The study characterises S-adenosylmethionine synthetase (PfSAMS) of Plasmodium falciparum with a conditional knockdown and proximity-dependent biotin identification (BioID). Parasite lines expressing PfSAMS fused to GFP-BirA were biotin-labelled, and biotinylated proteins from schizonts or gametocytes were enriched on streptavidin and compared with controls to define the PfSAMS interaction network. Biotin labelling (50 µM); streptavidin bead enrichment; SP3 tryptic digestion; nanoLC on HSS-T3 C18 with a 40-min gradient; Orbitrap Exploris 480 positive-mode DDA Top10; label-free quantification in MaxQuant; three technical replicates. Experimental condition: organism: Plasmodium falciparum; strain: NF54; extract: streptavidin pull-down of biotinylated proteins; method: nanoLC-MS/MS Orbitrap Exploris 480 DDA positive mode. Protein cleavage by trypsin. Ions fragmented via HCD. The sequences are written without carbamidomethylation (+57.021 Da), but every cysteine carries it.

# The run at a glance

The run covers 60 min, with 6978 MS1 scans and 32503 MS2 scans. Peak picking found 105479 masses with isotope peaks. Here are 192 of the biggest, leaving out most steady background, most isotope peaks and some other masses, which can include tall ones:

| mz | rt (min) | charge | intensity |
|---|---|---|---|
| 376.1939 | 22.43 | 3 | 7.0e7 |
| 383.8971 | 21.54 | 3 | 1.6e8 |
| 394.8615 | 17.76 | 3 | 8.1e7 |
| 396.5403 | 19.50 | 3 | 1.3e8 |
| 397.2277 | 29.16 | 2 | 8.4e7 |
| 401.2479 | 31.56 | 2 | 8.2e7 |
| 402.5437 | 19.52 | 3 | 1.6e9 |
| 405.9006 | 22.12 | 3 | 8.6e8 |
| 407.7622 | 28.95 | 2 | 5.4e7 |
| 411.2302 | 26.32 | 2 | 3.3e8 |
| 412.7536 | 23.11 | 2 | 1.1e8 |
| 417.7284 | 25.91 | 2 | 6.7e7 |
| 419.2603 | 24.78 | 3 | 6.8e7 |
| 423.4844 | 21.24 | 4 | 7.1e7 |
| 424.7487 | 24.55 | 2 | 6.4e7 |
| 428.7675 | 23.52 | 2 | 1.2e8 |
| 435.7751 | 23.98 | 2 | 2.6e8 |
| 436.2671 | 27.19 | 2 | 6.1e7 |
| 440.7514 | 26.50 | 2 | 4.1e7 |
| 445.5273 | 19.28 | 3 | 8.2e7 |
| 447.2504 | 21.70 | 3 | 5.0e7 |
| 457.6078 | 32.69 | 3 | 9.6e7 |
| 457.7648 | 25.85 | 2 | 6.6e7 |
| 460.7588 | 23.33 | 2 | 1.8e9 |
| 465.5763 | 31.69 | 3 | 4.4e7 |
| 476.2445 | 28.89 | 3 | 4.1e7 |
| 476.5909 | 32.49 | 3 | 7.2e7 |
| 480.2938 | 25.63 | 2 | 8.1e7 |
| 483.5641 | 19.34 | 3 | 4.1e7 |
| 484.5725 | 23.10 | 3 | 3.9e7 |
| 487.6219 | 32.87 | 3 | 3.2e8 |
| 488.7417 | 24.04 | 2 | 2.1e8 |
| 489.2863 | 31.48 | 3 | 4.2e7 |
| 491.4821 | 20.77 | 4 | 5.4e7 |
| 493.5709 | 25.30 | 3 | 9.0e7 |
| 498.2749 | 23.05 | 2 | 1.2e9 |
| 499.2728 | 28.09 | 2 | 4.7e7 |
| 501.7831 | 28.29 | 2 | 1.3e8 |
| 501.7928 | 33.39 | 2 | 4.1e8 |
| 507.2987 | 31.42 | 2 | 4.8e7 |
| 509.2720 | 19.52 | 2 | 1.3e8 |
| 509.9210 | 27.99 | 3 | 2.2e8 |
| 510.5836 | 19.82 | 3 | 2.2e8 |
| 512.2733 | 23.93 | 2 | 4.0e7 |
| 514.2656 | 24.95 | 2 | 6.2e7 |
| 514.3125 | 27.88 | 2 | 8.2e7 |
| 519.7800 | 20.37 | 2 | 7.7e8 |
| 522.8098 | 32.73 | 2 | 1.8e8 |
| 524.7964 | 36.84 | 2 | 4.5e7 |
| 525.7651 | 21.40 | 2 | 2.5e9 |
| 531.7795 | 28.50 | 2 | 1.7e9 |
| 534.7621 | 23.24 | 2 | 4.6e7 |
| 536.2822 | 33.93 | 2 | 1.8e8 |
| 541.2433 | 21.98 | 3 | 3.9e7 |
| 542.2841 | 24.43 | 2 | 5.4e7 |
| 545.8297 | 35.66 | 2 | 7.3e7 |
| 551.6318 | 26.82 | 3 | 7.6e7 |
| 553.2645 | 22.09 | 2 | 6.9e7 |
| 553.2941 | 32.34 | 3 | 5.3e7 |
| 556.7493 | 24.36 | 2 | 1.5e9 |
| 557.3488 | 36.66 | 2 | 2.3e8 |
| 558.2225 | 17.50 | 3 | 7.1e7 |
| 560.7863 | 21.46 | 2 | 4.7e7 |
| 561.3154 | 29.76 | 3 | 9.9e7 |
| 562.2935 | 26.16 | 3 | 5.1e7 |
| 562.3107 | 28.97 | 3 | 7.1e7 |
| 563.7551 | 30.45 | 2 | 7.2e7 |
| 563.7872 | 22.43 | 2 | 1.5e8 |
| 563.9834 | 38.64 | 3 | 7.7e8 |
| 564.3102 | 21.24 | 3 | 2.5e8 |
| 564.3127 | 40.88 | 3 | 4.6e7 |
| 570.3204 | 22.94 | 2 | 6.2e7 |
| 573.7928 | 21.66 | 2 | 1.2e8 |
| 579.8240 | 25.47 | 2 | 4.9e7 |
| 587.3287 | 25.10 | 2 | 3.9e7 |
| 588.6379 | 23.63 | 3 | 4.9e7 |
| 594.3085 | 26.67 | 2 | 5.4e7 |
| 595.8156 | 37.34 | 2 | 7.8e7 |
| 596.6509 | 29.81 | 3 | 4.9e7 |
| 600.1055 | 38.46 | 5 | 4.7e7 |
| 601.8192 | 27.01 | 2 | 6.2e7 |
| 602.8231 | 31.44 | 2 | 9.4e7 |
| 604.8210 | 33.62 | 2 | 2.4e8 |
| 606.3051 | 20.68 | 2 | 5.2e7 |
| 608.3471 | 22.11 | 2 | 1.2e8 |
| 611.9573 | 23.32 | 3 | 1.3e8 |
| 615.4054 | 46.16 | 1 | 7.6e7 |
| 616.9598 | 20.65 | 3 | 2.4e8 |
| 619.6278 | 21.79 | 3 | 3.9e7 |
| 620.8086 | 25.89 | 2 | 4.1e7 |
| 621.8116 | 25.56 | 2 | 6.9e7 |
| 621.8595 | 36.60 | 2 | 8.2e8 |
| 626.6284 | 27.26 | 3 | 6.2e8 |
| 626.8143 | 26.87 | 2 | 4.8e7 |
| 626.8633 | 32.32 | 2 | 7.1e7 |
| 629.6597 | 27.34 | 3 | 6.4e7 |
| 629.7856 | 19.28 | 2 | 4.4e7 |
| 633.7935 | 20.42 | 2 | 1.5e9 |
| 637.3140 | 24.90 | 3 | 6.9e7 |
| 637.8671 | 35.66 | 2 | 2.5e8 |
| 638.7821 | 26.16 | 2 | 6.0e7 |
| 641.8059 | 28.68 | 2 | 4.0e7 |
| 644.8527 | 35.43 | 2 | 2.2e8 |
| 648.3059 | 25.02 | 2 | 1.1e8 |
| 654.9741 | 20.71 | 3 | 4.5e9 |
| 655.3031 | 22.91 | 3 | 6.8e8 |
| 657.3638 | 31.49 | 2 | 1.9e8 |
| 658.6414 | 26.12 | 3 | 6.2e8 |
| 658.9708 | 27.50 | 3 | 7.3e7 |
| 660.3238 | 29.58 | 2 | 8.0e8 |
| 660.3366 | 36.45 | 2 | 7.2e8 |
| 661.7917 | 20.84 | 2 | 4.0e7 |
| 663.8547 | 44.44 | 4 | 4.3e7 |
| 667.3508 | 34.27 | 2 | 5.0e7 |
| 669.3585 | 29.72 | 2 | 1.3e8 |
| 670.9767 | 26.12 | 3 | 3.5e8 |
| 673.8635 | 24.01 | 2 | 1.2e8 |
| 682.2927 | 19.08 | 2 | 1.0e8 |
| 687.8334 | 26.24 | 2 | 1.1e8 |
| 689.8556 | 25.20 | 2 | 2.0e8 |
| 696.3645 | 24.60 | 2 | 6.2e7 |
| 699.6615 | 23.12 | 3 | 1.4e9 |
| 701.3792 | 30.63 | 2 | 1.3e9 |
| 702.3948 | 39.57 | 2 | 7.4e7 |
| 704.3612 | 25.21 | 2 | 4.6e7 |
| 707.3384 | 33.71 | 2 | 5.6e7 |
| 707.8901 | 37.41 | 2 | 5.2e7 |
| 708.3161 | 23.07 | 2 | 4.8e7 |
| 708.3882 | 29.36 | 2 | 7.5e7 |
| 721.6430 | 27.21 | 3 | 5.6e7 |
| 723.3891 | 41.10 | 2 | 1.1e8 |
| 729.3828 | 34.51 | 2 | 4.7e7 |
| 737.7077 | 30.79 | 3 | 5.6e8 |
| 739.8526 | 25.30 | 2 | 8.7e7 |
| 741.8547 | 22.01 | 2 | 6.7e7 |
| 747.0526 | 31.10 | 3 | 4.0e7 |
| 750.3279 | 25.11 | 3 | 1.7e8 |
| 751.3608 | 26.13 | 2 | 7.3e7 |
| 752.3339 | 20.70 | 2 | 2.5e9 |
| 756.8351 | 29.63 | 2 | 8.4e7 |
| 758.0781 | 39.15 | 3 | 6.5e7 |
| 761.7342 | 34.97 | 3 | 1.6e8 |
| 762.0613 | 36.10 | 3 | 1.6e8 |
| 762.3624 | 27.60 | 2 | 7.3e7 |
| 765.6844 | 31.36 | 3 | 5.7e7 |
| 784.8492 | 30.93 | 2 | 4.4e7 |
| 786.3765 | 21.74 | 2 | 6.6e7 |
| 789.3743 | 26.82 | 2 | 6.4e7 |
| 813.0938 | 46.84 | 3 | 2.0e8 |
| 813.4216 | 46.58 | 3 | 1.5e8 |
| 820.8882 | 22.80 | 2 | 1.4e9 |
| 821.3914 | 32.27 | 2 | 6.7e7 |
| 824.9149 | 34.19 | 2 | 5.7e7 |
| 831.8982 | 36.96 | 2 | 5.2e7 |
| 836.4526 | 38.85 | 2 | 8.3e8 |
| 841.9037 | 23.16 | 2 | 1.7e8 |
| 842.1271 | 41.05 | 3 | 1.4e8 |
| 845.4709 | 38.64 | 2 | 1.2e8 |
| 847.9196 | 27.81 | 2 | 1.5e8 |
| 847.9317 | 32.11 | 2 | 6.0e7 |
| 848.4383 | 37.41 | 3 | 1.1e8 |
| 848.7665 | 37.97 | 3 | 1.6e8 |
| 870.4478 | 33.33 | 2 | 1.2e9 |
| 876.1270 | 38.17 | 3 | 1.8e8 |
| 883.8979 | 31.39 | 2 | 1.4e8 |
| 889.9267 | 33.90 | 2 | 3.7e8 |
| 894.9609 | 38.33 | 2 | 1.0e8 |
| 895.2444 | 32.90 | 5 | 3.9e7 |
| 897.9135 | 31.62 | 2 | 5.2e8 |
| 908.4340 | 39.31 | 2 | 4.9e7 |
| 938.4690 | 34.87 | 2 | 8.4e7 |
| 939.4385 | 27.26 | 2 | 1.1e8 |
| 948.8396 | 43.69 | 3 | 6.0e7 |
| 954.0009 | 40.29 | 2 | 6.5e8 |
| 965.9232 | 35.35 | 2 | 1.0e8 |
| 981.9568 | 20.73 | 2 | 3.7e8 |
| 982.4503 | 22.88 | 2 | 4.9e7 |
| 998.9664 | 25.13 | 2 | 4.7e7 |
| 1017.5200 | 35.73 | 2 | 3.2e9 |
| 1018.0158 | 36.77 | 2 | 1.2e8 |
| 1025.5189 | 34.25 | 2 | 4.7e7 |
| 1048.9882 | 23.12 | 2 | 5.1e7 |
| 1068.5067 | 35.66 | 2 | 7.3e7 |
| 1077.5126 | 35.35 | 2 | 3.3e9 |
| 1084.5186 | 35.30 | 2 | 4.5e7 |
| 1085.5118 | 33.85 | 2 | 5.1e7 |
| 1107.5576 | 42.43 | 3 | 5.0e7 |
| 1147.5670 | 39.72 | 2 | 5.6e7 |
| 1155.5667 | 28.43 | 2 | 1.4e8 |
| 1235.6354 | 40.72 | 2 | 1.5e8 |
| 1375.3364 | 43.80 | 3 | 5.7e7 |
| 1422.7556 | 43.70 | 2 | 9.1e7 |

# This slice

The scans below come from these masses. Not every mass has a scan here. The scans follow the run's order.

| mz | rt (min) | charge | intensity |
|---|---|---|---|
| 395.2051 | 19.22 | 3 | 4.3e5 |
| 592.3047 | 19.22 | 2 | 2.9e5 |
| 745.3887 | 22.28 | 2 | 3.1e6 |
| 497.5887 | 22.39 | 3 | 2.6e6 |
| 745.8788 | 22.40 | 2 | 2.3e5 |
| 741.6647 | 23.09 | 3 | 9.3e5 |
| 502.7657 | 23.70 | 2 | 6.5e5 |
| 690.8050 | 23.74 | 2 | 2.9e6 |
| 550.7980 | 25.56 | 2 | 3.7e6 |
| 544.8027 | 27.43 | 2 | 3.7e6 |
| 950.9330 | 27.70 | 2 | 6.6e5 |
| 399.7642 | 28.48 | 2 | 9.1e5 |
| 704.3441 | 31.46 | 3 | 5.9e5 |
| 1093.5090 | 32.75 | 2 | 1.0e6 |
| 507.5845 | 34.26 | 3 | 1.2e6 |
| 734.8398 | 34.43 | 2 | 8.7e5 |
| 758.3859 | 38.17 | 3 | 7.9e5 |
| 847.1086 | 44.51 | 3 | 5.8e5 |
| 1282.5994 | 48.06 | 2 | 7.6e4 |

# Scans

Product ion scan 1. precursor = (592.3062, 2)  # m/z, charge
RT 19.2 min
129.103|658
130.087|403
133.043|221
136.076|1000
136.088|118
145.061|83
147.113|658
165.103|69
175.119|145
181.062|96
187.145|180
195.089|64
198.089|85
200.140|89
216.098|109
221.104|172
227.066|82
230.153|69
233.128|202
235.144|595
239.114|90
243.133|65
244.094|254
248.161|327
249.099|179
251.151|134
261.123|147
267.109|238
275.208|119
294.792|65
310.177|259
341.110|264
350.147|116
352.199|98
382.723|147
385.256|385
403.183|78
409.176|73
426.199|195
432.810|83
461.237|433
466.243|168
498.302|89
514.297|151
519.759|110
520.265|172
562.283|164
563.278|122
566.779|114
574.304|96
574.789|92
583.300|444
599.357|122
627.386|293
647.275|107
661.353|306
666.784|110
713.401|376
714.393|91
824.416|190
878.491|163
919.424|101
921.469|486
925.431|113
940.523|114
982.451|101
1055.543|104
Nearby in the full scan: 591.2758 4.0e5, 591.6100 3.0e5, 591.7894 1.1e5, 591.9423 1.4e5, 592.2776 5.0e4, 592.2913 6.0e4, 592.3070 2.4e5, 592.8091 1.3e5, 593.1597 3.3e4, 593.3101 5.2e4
Call: YVPYVGDDKK
Certainty: 99%
Peak assignments:
| m/z | ion |
|---|---|
| 129.103 | y1-H2O |
| 130.087 | y1-NH3 |
| 136.076 | immonium Y |
| 147.113 | y1 |
| 235.144 | a2 |
| 275.208 | y2 |
| 461.237 | y8^2 |
| 562.283 | y5 |
| 583.300 | precursor-H2O^2 |
| 661.353 | y6 |
| 824.416 | y7 |
| 921.469 | y8 |
Likely also present: GSCGGHLEPLR (2+, m/z 591.79): b2 145.061, y1 175.119, y3 385.256, y4 514.297, y5 627.386, y8 878.491

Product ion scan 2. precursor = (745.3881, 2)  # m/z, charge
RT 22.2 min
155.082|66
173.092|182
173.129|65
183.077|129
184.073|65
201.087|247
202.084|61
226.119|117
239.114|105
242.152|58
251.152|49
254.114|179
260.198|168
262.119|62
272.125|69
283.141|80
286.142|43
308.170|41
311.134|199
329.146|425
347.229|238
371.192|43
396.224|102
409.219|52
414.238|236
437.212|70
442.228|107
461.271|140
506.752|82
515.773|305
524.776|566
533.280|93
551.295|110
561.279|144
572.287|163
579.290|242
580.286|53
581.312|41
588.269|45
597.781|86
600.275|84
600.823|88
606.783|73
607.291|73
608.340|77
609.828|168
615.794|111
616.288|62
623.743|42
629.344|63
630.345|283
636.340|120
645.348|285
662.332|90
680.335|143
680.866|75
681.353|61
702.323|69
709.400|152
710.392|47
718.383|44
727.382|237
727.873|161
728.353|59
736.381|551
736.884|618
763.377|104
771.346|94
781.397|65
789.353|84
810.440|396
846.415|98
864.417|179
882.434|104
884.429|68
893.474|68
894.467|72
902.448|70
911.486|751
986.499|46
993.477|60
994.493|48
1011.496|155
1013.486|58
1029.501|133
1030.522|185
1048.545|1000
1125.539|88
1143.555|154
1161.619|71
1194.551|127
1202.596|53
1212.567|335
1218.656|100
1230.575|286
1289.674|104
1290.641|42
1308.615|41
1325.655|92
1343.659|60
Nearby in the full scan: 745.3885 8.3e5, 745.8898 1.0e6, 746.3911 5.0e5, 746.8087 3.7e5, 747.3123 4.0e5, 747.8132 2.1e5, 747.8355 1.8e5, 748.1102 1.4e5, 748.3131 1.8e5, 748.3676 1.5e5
Call: EAAGIHTTTFNSIK
Certainty: 99%
Peak assignments:
| m/z | ion |
|---|---|
| 173.092 | a2 |
| 183.077 | b2-H2O |
| 184.073 | int NS-H2O |
| 201.087 | b2 |
| 202.084 | int NS |
| 239.114 | int HT |
| 242.152 | int AGI |
| 251.152 | int IH |
| 254.114 | b3-H2O |
| 260.198 | y2 |
| 262.119 | int FN |
| 272.125 | b3 |
| 308.170 | int GIH |
| 311.134 | b4-H2O |
| 329.146 | b4 |
| 347.229 | y3 |
| 409.219 | int GIHT |
| 414.238 | a5 |
| 442.228 | b5 |
| 461.271 | y4 |
| 515.773 | y9-H2O^2 |
| 524.776 | y9^2 |
| 551.295 | a6 |
| 561.279 | b6-H2O |
| 579.290 | b6 |
| 581.312 | y10^2 |
| 600.823 | y11-H2O^2 |
| 606.783 | b12-H2O^2 |
| 608.340 | y5 |
| 609.828 | y11^2 |
| 615.794 | b12^2 |
| 636.340 | y12-H2O^2 |
| 645.348 | y12^2 |
| 662.332 | b7-H2O |
| 680.335 | b7 |
| 680.866 | y13^2 |
| 709.400 | y6 |
| 736.381 | precursor-H2O^2 |
| 736.884 | precursor-NH3^2 |
| 763.377 | b8-H2O |
| 781.397 | b8 |
| 810.440 | y7 |
| 864.417 | b9-H2O |
| 882.434 | b9 |
| 893.474 | y8-H2O |
| 894.467 | y8-NH3 |
| 911.486 | y8 |
| 1011.496 | b10-H2O |
| 1029.501 | b10 |
| 1030.522 | y9-H2O |
| 1048.545 | y9 |
| 1125.539 | b11-H2O |
| 1143.555 | b11 |
| 1161.619 | y10 |
| 1212.567 | b12-H2O |
| 1218.656 | y11 |
| 1230.575 | b12 |
| 1289.674 | y12 |
| 1325.655 | b13-H2O |
| 1343.659 | b13 |

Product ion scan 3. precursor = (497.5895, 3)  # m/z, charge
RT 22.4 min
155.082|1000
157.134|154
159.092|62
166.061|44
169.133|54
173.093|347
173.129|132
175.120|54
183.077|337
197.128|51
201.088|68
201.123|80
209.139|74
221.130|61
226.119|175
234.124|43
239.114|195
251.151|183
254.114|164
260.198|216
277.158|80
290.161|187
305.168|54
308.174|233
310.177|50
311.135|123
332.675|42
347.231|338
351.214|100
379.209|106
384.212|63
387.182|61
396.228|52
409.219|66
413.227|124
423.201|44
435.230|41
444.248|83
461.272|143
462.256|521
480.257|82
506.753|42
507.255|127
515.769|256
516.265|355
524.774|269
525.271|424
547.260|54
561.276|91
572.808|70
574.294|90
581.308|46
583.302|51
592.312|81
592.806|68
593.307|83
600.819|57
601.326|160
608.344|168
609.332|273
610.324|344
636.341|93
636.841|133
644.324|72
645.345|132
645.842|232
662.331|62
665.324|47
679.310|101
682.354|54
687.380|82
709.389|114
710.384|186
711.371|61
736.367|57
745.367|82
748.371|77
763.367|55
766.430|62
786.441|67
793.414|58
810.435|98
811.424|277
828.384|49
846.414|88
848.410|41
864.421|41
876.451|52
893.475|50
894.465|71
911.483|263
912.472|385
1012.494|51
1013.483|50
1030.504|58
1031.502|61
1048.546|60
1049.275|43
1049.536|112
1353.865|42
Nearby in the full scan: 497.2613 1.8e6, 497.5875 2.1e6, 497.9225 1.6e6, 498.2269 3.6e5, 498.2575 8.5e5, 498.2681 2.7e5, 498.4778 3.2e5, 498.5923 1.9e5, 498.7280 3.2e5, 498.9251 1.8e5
Against scan 2, this peptide measures about 0.99 Da heavier. Recurring here: scan 2's b2, y2 and y3. Shifted by that mass: that scan's y4 to 462.256, y5 to 609.332, y7 to 811.424, y8 to 912.472, y9 to 1049.536.
Call: EAAGIHTTTFN(deam)SIK
Certainty: 95%
Peak assignments:
| m/z | ion |
|---|---|
| 173.093 | a2 |
| 173.129 | int SI-CO |
| 183.077 | b2-H2O |
| 201.088 | b2 |
| 201.123 | int SI |
| 239.114 | int HT |
| 251.151 | int IH |
| 254.114 | b3-H2O |
| 260.198 | y2 |
| 305.168 | y5^2 |
| 308.174 | int GIH |
| 311.135 | b4-H2O |
| 347.231 | y3 |
| 379.209 | int AGIH |
| 409.219 | int GIHT |
| 444.248 | y4-H2O |
| 462.256 | y4 |
| 516.265 | y9-H2O^2 |
| 525.271 | y9^2 |
| 561.276 | b6-H2O |
| 572.808 | y10-H2O^2 |
| 609.332 | y5 |
| 610.324 | y11^2 |
| 636.841 | y12-H2O^2 |
| 645.842 | y12^2 |
| 662.331 | b7-H2O |
| 793.414 | y7-H2O |
| 811.424 | y7 |
| 864.421 | b9-H2O |
| 894.465 | y8-H2O |
| 912.472 | y8 |
| 1049.536 | y9 |

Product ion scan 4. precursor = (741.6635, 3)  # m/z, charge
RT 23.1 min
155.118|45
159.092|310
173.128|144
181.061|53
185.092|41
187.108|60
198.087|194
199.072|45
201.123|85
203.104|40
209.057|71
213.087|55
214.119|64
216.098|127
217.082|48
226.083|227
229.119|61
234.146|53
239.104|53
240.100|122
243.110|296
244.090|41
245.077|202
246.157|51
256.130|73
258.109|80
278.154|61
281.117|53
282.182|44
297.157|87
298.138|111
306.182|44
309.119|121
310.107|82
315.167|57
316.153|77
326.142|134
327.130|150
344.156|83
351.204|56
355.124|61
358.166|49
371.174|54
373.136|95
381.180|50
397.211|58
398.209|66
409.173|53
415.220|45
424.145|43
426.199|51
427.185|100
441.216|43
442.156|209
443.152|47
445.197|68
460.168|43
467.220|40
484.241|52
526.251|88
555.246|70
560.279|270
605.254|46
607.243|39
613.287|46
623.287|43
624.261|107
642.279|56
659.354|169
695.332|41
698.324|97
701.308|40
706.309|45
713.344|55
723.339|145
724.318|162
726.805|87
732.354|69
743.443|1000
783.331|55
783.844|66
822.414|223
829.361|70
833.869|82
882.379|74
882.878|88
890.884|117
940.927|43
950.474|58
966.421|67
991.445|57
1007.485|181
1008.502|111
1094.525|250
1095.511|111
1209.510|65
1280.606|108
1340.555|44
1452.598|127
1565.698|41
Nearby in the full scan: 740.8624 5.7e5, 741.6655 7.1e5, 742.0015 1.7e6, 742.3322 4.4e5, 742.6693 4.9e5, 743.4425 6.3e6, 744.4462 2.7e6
Call: NQTVNTLNENEHMEQYMK
Certainty: 90%
Peak assignments:
| m/z | ion |
|---|---|
| 226.083 | b2-NH3 |
| 243.110 | b2 |
| 278.154 | y2 |
| 297.157 | int TVN-H2O |
| 315.167 | int TVN |
| 326.142 | b3-H2O |
| 327.130 | b3-NH3 |
| 344.156 | b3 |
| 355.124 | int ENE-H2O |
| 373.136 | int ENE |
| 426.199 | b4-NH3 |
| 441.216 | y3 |
| 605.254 | y9^2 |
| 698.324 | y5 |
| 726.805 | y11^2 |
| 783.331 | y12^2 |
| 829.361 | y6 |
| 833.869 | y13^2 |
| 882.379 | y14-NH3^2 |
| 882.878 | b15-H2O^2 |
| 890.884 | y14^2 |
| 966.421 | y7 |
| 1209.510 | y9 |
| 1452.598 | y11 |
| 1565.698 | y12 |

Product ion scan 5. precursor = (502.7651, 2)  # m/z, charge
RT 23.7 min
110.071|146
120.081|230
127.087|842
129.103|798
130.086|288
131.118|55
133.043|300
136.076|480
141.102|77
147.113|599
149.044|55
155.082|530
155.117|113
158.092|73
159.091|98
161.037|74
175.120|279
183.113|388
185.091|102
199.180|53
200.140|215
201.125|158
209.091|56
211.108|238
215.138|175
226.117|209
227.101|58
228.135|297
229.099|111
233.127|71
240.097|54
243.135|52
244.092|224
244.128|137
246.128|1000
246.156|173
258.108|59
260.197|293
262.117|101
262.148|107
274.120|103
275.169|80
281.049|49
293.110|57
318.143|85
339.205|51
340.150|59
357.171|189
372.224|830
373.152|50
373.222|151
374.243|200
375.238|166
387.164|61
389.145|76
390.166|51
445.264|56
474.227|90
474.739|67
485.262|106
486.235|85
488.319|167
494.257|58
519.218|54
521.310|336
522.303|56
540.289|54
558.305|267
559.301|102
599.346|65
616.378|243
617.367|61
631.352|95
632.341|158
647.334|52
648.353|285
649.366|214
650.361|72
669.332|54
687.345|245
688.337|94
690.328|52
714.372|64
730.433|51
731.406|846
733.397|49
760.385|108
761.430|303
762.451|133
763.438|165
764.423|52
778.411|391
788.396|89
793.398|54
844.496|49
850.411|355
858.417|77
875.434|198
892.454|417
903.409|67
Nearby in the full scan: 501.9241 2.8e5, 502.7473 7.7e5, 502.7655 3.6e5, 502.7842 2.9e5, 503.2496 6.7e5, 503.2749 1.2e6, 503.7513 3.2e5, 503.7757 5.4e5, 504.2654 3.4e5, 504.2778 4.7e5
Call: CIDQIISR
Certainty: 99%
Peak assignments:
| m/z | ion |
|---|---|
| 133.043 | a1 |
| 158.092 | y1-NH3 |
| 175.120 | y1 |
| 246.128 | a2 |
| 262.148 | y2 |
| 274.120 | b2 |
| 375.238 | y3 |
| 389.145 | b3 |
| 488.319 | y4 |
| 494.257 | precursor-NH3^2 |
| 599.346 | y5-NH3 |
| 616.378 | y5 |
| 714.372 | y6-NH3 |
| 731.406 | y6 |
| 844.496 | y7 |
Likely also present: GPYEWPGAK (2+, m/z 502.75): y1 147.113, b2 155.082, y3 275.169, b3 318.143, y4 372.224, y5 558.305, y6 687.345, y7 850.411

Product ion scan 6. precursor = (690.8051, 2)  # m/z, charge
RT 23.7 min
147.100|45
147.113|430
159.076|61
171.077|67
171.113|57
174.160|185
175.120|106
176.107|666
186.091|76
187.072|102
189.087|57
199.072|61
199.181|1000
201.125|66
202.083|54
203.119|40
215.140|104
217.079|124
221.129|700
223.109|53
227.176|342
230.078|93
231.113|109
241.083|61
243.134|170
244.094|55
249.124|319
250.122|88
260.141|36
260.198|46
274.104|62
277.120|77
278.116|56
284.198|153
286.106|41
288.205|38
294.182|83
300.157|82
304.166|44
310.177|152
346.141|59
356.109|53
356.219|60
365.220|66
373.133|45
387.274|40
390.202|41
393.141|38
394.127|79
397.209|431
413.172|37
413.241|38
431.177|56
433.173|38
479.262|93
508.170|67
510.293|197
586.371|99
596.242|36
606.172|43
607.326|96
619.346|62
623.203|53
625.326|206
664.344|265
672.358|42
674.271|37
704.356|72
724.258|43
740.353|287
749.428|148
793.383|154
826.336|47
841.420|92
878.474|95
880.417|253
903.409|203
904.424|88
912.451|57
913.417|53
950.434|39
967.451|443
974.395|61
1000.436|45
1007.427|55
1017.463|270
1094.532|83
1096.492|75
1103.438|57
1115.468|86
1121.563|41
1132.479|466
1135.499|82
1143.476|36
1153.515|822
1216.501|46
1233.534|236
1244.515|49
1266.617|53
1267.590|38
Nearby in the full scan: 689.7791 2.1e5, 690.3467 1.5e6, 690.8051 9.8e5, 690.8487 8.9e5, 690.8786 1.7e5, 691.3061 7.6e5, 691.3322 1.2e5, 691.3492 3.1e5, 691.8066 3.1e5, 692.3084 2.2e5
Call: FTDNYDDISYK
Certainty: 99%
Peak assignments:
| m/z | ion |
|---|---|
| 147.113 | y1 |
| 221.129 | a2 |
| 231.113 | b2-H2O |
| 249.124 | b2 |
| 310.177 | y2 |
| 346.141 | b3-H2O |
| 393.141 | int DNY |
| 394.127 | int YDD |
| 397.209 | y3 |
| 431.177 | int DDIS |
| 508.170 | int DNYD |
| 510.293 | y4 |
| 625.326 | y5 |
| 740.353 | y6 |
| 903.409 | y7 |
| 1000.436 | y8-NH3 |
| 1017.463 | y8 |
| 1115.468 | y9-NH3 |
| 1132.479 | y9 |
| 1216.501 | b10-H2O |
| 1233.534 | y10 |
Likely also present: LLGESSEGGANAFK (2+, m/z 690.35): b2 227.176, b3 284.198, y2 294.182, y3 365.220, b4 413.241, y4 479.262, y6 607.326, y7 664.344, y8 793.383, y9 880.417, y10 967.451, y11 1096.492, y12 1153.515

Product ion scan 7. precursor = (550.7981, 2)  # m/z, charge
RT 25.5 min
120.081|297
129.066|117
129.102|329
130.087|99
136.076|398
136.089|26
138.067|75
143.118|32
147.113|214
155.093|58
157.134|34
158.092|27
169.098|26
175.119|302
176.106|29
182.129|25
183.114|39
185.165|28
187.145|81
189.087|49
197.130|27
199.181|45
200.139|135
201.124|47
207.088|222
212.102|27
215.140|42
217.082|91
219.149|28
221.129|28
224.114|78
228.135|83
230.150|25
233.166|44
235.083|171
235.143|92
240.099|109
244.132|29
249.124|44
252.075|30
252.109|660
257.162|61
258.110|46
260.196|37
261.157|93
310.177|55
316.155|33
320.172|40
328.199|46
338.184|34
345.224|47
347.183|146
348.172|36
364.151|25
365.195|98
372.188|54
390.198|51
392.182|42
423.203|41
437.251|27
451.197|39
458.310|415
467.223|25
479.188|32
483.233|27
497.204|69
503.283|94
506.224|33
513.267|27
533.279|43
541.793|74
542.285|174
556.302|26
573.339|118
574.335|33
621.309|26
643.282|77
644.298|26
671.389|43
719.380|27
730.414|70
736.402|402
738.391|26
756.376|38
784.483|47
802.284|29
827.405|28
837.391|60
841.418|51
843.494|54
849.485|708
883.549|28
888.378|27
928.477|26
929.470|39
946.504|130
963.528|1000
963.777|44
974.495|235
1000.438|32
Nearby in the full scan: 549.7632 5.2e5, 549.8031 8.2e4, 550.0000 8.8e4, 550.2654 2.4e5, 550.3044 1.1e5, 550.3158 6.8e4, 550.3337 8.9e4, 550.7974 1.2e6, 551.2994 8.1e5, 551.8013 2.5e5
Call: HNLYDLAVR
Certainty: 99%
Peak assignments:
| m/z | ion |
|---|---|
| 136.076 | immonium Y |
| 158.092 | y1-NH3 |
| 175.119 | y1 |
| 200.139 | int NL-CO |
| 224.114 | a2 |
| 228.135 | int NL |
| 235.083 | b2-NH3 |
| 252.109 | b2 |
| 257.162 | y2-NH3 |
| 328.199 | y3-NH3 |
| 345.224 | y3 |
| 347.183 | b3-H2O |
| 348.172 | b3-NH3 |
| 365.195 | b3 |
| 392.182 | int LYD |
| 458.310 | y4 |
| 506.224 | int NLYD |
| 541.793 | precursor-H2O^2 |
| 542.285 | precursor-NH3^2 |
| 573.339 | y5 |
| 643.282 | b5 |
| 719.380 | y6-NH3 |
| 736.402 | y6 |
| 756.376 | b6 |
| 827.405 | b7 |
| 849.485 | y7 |
| 946.504 | y8-NH3 |
| 963.528 | y8 |

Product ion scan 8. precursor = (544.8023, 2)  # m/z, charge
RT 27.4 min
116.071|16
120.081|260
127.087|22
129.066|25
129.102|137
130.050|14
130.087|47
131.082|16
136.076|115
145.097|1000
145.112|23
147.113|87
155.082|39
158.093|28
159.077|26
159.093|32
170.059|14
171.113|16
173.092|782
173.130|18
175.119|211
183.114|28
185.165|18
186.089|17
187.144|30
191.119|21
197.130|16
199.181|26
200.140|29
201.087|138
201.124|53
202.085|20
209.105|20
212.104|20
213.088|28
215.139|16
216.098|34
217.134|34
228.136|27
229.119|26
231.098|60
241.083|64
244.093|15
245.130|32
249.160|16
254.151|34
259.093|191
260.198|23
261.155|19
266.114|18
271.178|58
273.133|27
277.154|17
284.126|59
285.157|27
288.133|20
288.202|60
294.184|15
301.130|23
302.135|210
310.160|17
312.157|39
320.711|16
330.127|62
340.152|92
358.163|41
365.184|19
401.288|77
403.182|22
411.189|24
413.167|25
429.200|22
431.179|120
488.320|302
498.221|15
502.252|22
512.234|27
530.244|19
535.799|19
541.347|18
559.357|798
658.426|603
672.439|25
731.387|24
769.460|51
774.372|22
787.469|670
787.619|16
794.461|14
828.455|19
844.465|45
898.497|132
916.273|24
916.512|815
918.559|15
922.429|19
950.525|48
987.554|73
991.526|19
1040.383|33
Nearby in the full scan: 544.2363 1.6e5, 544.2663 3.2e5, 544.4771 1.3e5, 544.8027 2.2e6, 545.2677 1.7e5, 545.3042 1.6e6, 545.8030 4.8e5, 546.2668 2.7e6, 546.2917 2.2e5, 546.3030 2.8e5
Call: TAEEVASLIR
Certainty: 99%
Peak assignments:
| m/z | ion |
|---|---|
| 131.082 | int AS-CO |
| 145.097 | a2 |
| 155.082 | b2-H2O |
| 158.093 | y1-NH3 |
| 159.077 | int AS |
| 171.113 | int VA |
| 173.092 | b2 |
| 173.130 | int SL-CO |
| 175.119 | y1 |
| 183.114 | int SL-H2O |
| 201.087 | int AE |
| 201.124 | int SL |
| 229.119 | int EV |
| 231.098 | int EE-CO |
| 241.083 | int EE-H2O |
| 259.093 | int EE |
| 271.178 | y2-NH3 |
| 284.126 | b3-H2O |
| 288.202 | y2 |
| 302.135 | b3 |
| 320.711 | y6-H2O^2 |
| 330.127 | int AEE |
| 340.152 | int EEV-H2O |
| 358.163 | int EEV |
| 401.288 | y3 |
| 403.182 | a4 |
| 413.167 | b4-H2O |
| 429.200 | int AEEV |
| 431.179 | b4 |
| 488.320 | y4 |
| 502.252 | a5 |
| 512.234 | b5-H2O |
| 530.244 | b5 |
| 535.799 | precursor-H2O^2 |
| 541.347 | y5-H2O |
| 559.357 | y5 |
| 658.426 | y6 |
| 769.460 | y7-H2O |
| 787.469 | y7 |
| 898.497 | y8-H2O |
| 916.512 | y8 |
| 987.554 | y9 |

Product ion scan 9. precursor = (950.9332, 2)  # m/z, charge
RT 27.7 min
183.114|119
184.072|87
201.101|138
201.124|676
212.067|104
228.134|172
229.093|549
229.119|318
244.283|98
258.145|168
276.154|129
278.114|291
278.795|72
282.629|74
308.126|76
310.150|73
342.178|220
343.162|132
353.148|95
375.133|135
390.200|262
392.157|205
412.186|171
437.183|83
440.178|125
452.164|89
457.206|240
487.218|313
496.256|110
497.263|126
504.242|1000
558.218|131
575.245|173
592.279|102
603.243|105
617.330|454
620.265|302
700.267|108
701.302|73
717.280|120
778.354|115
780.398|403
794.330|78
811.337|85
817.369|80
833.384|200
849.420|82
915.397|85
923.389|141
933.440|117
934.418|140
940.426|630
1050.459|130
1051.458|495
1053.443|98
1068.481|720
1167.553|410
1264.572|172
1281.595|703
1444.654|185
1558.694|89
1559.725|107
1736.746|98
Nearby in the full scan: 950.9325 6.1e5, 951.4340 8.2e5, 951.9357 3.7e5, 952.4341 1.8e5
Call: DLNNYNVQCYINNEK
Certainty: 99%
Peak assignments:
| m/z | ion |
|---|---|
| 201.124 | a2 |
| 228.134 | int LN |
| 229.093 | int NN |
| 229.119 | b2 |
| 258.145 | y2-H2O |
| 276.154 | y2 |
| 278.114 | int NY |
| 342.178 | int LNN |
| 343.162 | b3 |
| 390.200 | y3 |
| 392.157 | int NNY |
| 440.178 | b4-NH3 |
| 452.164 | int QCY |
| 457.206 | b4 |
| 487.218 | y4-NH3 |
| 504.242 | y4 |
| 592.279 | a5 |
| 603.243 | b5-NH3 |
| 617.330 | y5 |
| 620.265 | b5 |
| 717.280 | b6-NH3 |
| 780.398 | y6 |
| 833.384 | b7 |
| 923.389 | y7-NH3 |
| 940.426 | y7 |
| 1050.459 | y8-H2O |
| 1051.458 | y8-NH3 |
| 1068.481 | y8 |
| 1167.553 | y9 |
| 1264.572 | y10-NH3 |
| 1281.595 | y10 |
| 1444.654 | y11 |
| 1558.694 | y12 |
| 1736.746 | b14-H2O |

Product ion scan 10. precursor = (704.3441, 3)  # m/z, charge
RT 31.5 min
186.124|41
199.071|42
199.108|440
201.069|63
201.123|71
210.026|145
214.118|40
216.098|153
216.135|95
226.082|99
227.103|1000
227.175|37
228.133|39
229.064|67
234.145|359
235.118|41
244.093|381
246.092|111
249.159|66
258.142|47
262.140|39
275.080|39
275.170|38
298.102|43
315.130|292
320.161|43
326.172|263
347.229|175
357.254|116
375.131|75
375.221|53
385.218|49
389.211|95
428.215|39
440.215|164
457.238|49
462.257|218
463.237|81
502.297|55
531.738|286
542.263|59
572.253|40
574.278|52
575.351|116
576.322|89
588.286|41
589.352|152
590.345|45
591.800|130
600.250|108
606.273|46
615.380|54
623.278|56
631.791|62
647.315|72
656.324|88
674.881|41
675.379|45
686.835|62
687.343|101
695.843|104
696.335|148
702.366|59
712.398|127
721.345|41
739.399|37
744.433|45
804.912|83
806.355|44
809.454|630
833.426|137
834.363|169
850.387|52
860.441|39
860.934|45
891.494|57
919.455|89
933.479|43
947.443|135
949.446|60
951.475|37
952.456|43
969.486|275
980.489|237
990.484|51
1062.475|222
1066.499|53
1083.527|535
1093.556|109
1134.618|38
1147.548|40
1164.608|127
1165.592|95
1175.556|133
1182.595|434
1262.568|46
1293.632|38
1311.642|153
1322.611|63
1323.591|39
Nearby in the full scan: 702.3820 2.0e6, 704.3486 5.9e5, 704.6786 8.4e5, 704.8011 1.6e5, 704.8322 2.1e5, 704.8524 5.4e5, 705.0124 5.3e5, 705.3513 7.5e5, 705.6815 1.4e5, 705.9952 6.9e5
Call: MNEQMETLDKFEIINQK
Certainty: 90%
Peak assignments:
| m/z | ion |
|---|---|
| 229.064 | b2-NH3 |
| 246.092 | b2 |
| 258.142 | y2-NH3 |
| 275.170 | y2 |
| 375.131 | b3 |
| 389.211 | y3 |
| 502.297 | y4 |
| 615.380 | y5 |
| 674.881 | y11^2 |
| 675.379 | y11^2 isotope |
| 739.399 | y12^2 |
| 744.433 | y6 |
| 804.912 | y13^2 |
| 860.441 | y14-NH3^2 |
| 891.494 | y7 |
| 933.479 | y15^2 |
| 990.484 | y16^2 |
| 1134.618 | y9 |

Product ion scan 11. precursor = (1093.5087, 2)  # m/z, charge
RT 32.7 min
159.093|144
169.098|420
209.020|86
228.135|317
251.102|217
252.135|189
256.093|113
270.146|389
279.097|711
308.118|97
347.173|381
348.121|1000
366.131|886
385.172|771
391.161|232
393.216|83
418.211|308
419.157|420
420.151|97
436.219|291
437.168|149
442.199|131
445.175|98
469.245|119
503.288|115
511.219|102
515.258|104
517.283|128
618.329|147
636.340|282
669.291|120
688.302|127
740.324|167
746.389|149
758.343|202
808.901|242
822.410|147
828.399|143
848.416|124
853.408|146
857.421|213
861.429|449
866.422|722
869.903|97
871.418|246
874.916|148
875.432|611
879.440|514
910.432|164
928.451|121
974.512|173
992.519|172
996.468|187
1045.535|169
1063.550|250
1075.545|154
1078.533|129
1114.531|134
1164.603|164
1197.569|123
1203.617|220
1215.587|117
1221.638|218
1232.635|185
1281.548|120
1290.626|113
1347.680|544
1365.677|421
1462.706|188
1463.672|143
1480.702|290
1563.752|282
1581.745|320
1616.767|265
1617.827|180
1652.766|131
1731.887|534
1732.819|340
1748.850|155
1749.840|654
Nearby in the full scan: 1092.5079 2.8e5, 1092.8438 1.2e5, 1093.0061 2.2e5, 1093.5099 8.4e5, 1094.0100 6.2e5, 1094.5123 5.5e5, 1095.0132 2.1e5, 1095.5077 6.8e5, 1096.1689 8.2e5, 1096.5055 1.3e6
Call: unknown

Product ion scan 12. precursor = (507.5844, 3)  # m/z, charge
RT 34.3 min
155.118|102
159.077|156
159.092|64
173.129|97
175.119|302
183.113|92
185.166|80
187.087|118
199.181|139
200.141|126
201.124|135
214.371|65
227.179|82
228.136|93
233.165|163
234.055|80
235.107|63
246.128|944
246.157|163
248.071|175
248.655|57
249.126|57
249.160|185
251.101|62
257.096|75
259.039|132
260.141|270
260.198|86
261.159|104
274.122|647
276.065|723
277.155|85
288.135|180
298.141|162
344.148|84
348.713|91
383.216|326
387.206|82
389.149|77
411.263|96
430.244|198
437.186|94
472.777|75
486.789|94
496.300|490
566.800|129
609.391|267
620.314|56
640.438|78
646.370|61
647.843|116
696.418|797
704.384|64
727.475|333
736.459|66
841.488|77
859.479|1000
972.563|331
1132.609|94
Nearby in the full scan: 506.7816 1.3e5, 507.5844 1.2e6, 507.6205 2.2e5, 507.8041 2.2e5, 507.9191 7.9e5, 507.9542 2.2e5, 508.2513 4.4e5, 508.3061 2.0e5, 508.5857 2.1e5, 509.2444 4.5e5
Call: DCICLYSLIHAR
Certainty: 99%
Peak assignments:
| m/z | ion |
|---|---|
| 173.129 | int SL-CO |
| 175.119 | y1 |
| 183.113 | int SL-H2O |
| 201.124 | int SL |
| 246.128 | int CI-CO |
| 246.157 | y2 |
| 248.071 | a2 |
| 248.655 | y4^2 |
| 249.160 | int LY-CO |
| 251.101 | int YS |
| 274.122 | int CI |
| 276.065 | b2 |
| 277.155 | int LY |
| 348.713 | y6^2 |
| 383.216 | y3 |
| 387.206 | int ICL |
| 389.149 | b3 |
| 430.244 | y7^2 |
| 437.186 | int CLY |
| 486.789 | y8^2 |
| 496.300 | y4 |
| 566.800 | y9^2 |
| 609.391 | y5 |
| 696.418 | y6 |
| 859.479 | y7 |
| 972.563 | y8 |
| 1132.609 | y9 |

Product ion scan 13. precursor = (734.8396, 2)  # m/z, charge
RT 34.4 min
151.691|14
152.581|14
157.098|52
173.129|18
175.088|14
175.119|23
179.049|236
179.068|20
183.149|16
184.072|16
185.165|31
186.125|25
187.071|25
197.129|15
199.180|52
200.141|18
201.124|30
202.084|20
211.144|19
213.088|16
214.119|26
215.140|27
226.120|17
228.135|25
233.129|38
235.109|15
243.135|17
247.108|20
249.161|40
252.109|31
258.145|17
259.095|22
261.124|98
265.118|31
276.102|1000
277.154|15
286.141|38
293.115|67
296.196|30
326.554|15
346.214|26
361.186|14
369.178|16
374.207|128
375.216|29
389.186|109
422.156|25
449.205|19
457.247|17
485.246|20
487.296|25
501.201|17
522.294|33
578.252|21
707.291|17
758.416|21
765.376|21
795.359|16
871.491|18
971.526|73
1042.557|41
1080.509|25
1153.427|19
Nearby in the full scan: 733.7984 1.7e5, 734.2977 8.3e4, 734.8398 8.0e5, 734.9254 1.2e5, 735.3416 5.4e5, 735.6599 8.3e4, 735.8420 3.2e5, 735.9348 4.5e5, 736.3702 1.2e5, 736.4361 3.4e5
Call: no reliable match

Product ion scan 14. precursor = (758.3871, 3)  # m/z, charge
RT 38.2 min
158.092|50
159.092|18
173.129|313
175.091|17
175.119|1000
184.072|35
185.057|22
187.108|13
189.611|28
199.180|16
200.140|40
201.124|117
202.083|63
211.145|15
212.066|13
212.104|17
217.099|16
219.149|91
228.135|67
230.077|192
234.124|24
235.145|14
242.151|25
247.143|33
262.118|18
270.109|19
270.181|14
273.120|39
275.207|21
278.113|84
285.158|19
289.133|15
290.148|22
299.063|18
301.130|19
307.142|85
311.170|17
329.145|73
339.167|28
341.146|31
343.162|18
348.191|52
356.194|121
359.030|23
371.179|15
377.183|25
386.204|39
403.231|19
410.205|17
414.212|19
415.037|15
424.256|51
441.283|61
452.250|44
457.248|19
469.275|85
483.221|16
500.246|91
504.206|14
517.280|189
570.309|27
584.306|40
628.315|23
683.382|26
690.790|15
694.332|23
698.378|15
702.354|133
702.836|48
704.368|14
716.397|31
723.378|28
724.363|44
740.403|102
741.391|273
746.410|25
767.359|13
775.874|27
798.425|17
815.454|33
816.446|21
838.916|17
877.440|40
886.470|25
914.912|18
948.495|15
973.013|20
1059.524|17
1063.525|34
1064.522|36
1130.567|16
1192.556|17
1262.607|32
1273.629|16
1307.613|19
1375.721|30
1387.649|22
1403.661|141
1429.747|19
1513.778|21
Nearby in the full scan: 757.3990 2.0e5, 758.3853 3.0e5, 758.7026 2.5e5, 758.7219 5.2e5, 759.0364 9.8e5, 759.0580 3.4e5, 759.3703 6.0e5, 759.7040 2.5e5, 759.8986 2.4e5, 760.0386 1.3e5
Call: NDVGVLYHLDFNALGQPLCK
Certainty: 99%
Peak assignments:
| m/z | ion |
|---|---|
| 202.083 | a2 |
| 212.066 | b2-H2O |
| 230.077 | b2 |
| 242.151 | int ALG |
| 270.181 | int GVL |
| 289.133 | y2-H2O |
| 307.142 | y2 |
| 329.145 | b3 |
| 356.194 | int NALG |
| 414.212 | int LYH |
| 500.246 | y4-NH3 |
| 517.280 | y4 |
| 628.315 | y5-NH3 |
| 694.332 | b12^2 |
| 702.354 | y6 |
| 798.425 | y7-NH3 |
| 815.454 | y7 |
| 886.470 | y8 |
| 973.013 | y17^2 |
| 1130.567 | y10-NH3 |
| 1262.607 | y11 |
| 1273.629 | b11 |
| 1375.721 | y12 |
| 1387.649 | b12 |

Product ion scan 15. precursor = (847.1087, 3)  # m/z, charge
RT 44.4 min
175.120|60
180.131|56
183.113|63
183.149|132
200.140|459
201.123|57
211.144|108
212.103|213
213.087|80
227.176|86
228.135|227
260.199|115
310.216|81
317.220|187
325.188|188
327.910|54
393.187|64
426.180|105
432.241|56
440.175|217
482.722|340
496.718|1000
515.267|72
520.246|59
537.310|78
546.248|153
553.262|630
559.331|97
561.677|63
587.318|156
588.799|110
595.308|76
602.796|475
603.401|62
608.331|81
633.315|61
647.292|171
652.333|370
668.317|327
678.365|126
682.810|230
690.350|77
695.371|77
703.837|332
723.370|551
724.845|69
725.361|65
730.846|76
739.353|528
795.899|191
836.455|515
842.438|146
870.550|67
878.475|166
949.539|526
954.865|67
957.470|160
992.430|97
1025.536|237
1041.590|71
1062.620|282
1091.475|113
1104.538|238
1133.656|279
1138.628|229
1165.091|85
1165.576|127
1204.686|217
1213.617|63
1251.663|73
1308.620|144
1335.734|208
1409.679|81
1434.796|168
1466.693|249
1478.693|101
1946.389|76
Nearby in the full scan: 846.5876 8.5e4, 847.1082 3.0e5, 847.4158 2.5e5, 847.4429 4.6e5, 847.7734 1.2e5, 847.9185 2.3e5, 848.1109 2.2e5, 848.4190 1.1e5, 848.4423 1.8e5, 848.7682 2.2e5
Call: LPDCANSPHLVMAAIILAGYDGIK
Certainty: 99%
Peak assignments:
| m/z | ion |
|---|---|
| 183.149 | a2 |
| 211.144 | b2 |
| 213.087 | int PD |
| 227.176 | int II |
| 260.199 | y2 |
| 317.220 | y3 |
| 432.241 | y4 |
| 496.718 | b9^2 |
| 553.262 | b10^2 |
| 595.308 | y5 |
| 602.796 | b11^2 |
| 652.333 | y6 |
| 668.317 | b12^2 |
| 703.837 | b13^2 |
| 723.370 | y7 |
| 730.846 | b14-NH3^2 |
| 739.353 | b14^2 |
| 795.899 | b15^2 |
| 836.455 | y8 |
| 949.539 | y9 |
| 992.430 | b9 |
| 1062.620 | y10 |
| 1133.656 | y11 |
| 1165.091 | y22^2 |
| 1204.686 | y12 |
| 1213.617 | y23^2 |
| 1335.734 | y13 |
| 1434.796 | y14 |
Likely also present: NLGTGFFDFSNSLFK (2+, m/z 847.42): b2 228.135, y6 695.371, y7 842.438, y8 957.470, y9 1104.538, y12 1409.679, y13 1466.693

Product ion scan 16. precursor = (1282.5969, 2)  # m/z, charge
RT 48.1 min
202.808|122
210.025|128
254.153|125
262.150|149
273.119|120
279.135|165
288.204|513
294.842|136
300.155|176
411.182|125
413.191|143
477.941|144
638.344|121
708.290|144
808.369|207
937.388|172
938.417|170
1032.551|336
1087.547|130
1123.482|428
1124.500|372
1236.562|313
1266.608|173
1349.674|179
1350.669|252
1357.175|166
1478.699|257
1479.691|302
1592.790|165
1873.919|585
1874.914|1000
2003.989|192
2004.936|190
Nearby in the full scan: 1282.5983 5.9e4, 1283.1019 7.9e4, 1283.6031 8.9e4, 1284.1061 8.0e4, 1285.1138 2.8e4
Call: EGIMMEPNALELLWESTCGDIR
Certainty: 90%
Peak assignments:
| m/z | ion |
|---|---|
| 288.204 | y2 |
| 300.155 | b3 |
| 413.191 | b4-H2O |
| 808.369 | y7 |
| 937.388 | y8 |
| 1123.482 | y9 |
| 1124.500 | y19-NH3^2 |
| 1236.562 | y10 |
| 1349.674 | y11 |
| 1350.669 | y11 isotope |
| 1478.699 | y12 |
| 1479.691 | y12 isotope |
| 1873.919 | y16 |
| 1874.914 | y16 isotope |

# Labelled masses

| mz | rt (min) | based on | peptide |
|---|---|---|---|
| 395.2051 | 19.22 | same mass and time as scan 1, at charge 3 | YVPYVGDDKK |
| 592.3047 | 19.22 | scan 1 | YVPYVGDDKK |
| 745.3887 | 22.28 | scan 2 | EAAGIHTTTFNSIK |
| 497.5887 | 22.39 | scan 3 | EAAGIHTTTFN(deam)SIK |
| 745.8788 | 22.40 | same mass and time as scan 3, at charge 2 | EAAGIHTTTFN(deam)SIK |
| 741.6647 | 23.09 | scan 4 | NQTVNTLNENEHMEQYMK |
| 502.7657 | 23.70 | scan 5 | CIDQIISR |
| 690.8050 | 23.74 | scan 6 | FTDNYDDISYK |
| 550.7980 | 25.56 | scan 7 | HNLYDLAVR |
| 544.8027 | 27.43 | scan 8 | TAEEVASLIR |
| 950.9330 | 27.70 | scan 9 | DLNNYNVQCYINNEK |
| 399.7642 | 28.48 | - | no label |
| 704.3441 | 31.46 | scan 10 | MNEQMETLDKFEIINQK |
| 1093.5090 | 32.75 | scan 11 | no label |
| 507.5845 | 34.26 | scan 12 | DCICLYSLIHAR |
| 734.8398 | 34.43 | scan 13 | no label |
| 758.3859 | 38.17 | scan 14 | NDVGVLYHLDFNALGQPLCK |
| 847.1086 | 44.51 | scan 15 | LPDCANSPHLVMAAIILAGYDGIK |
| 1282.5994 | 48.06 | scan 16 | EGIMMEPNALELLWESTCGDIR |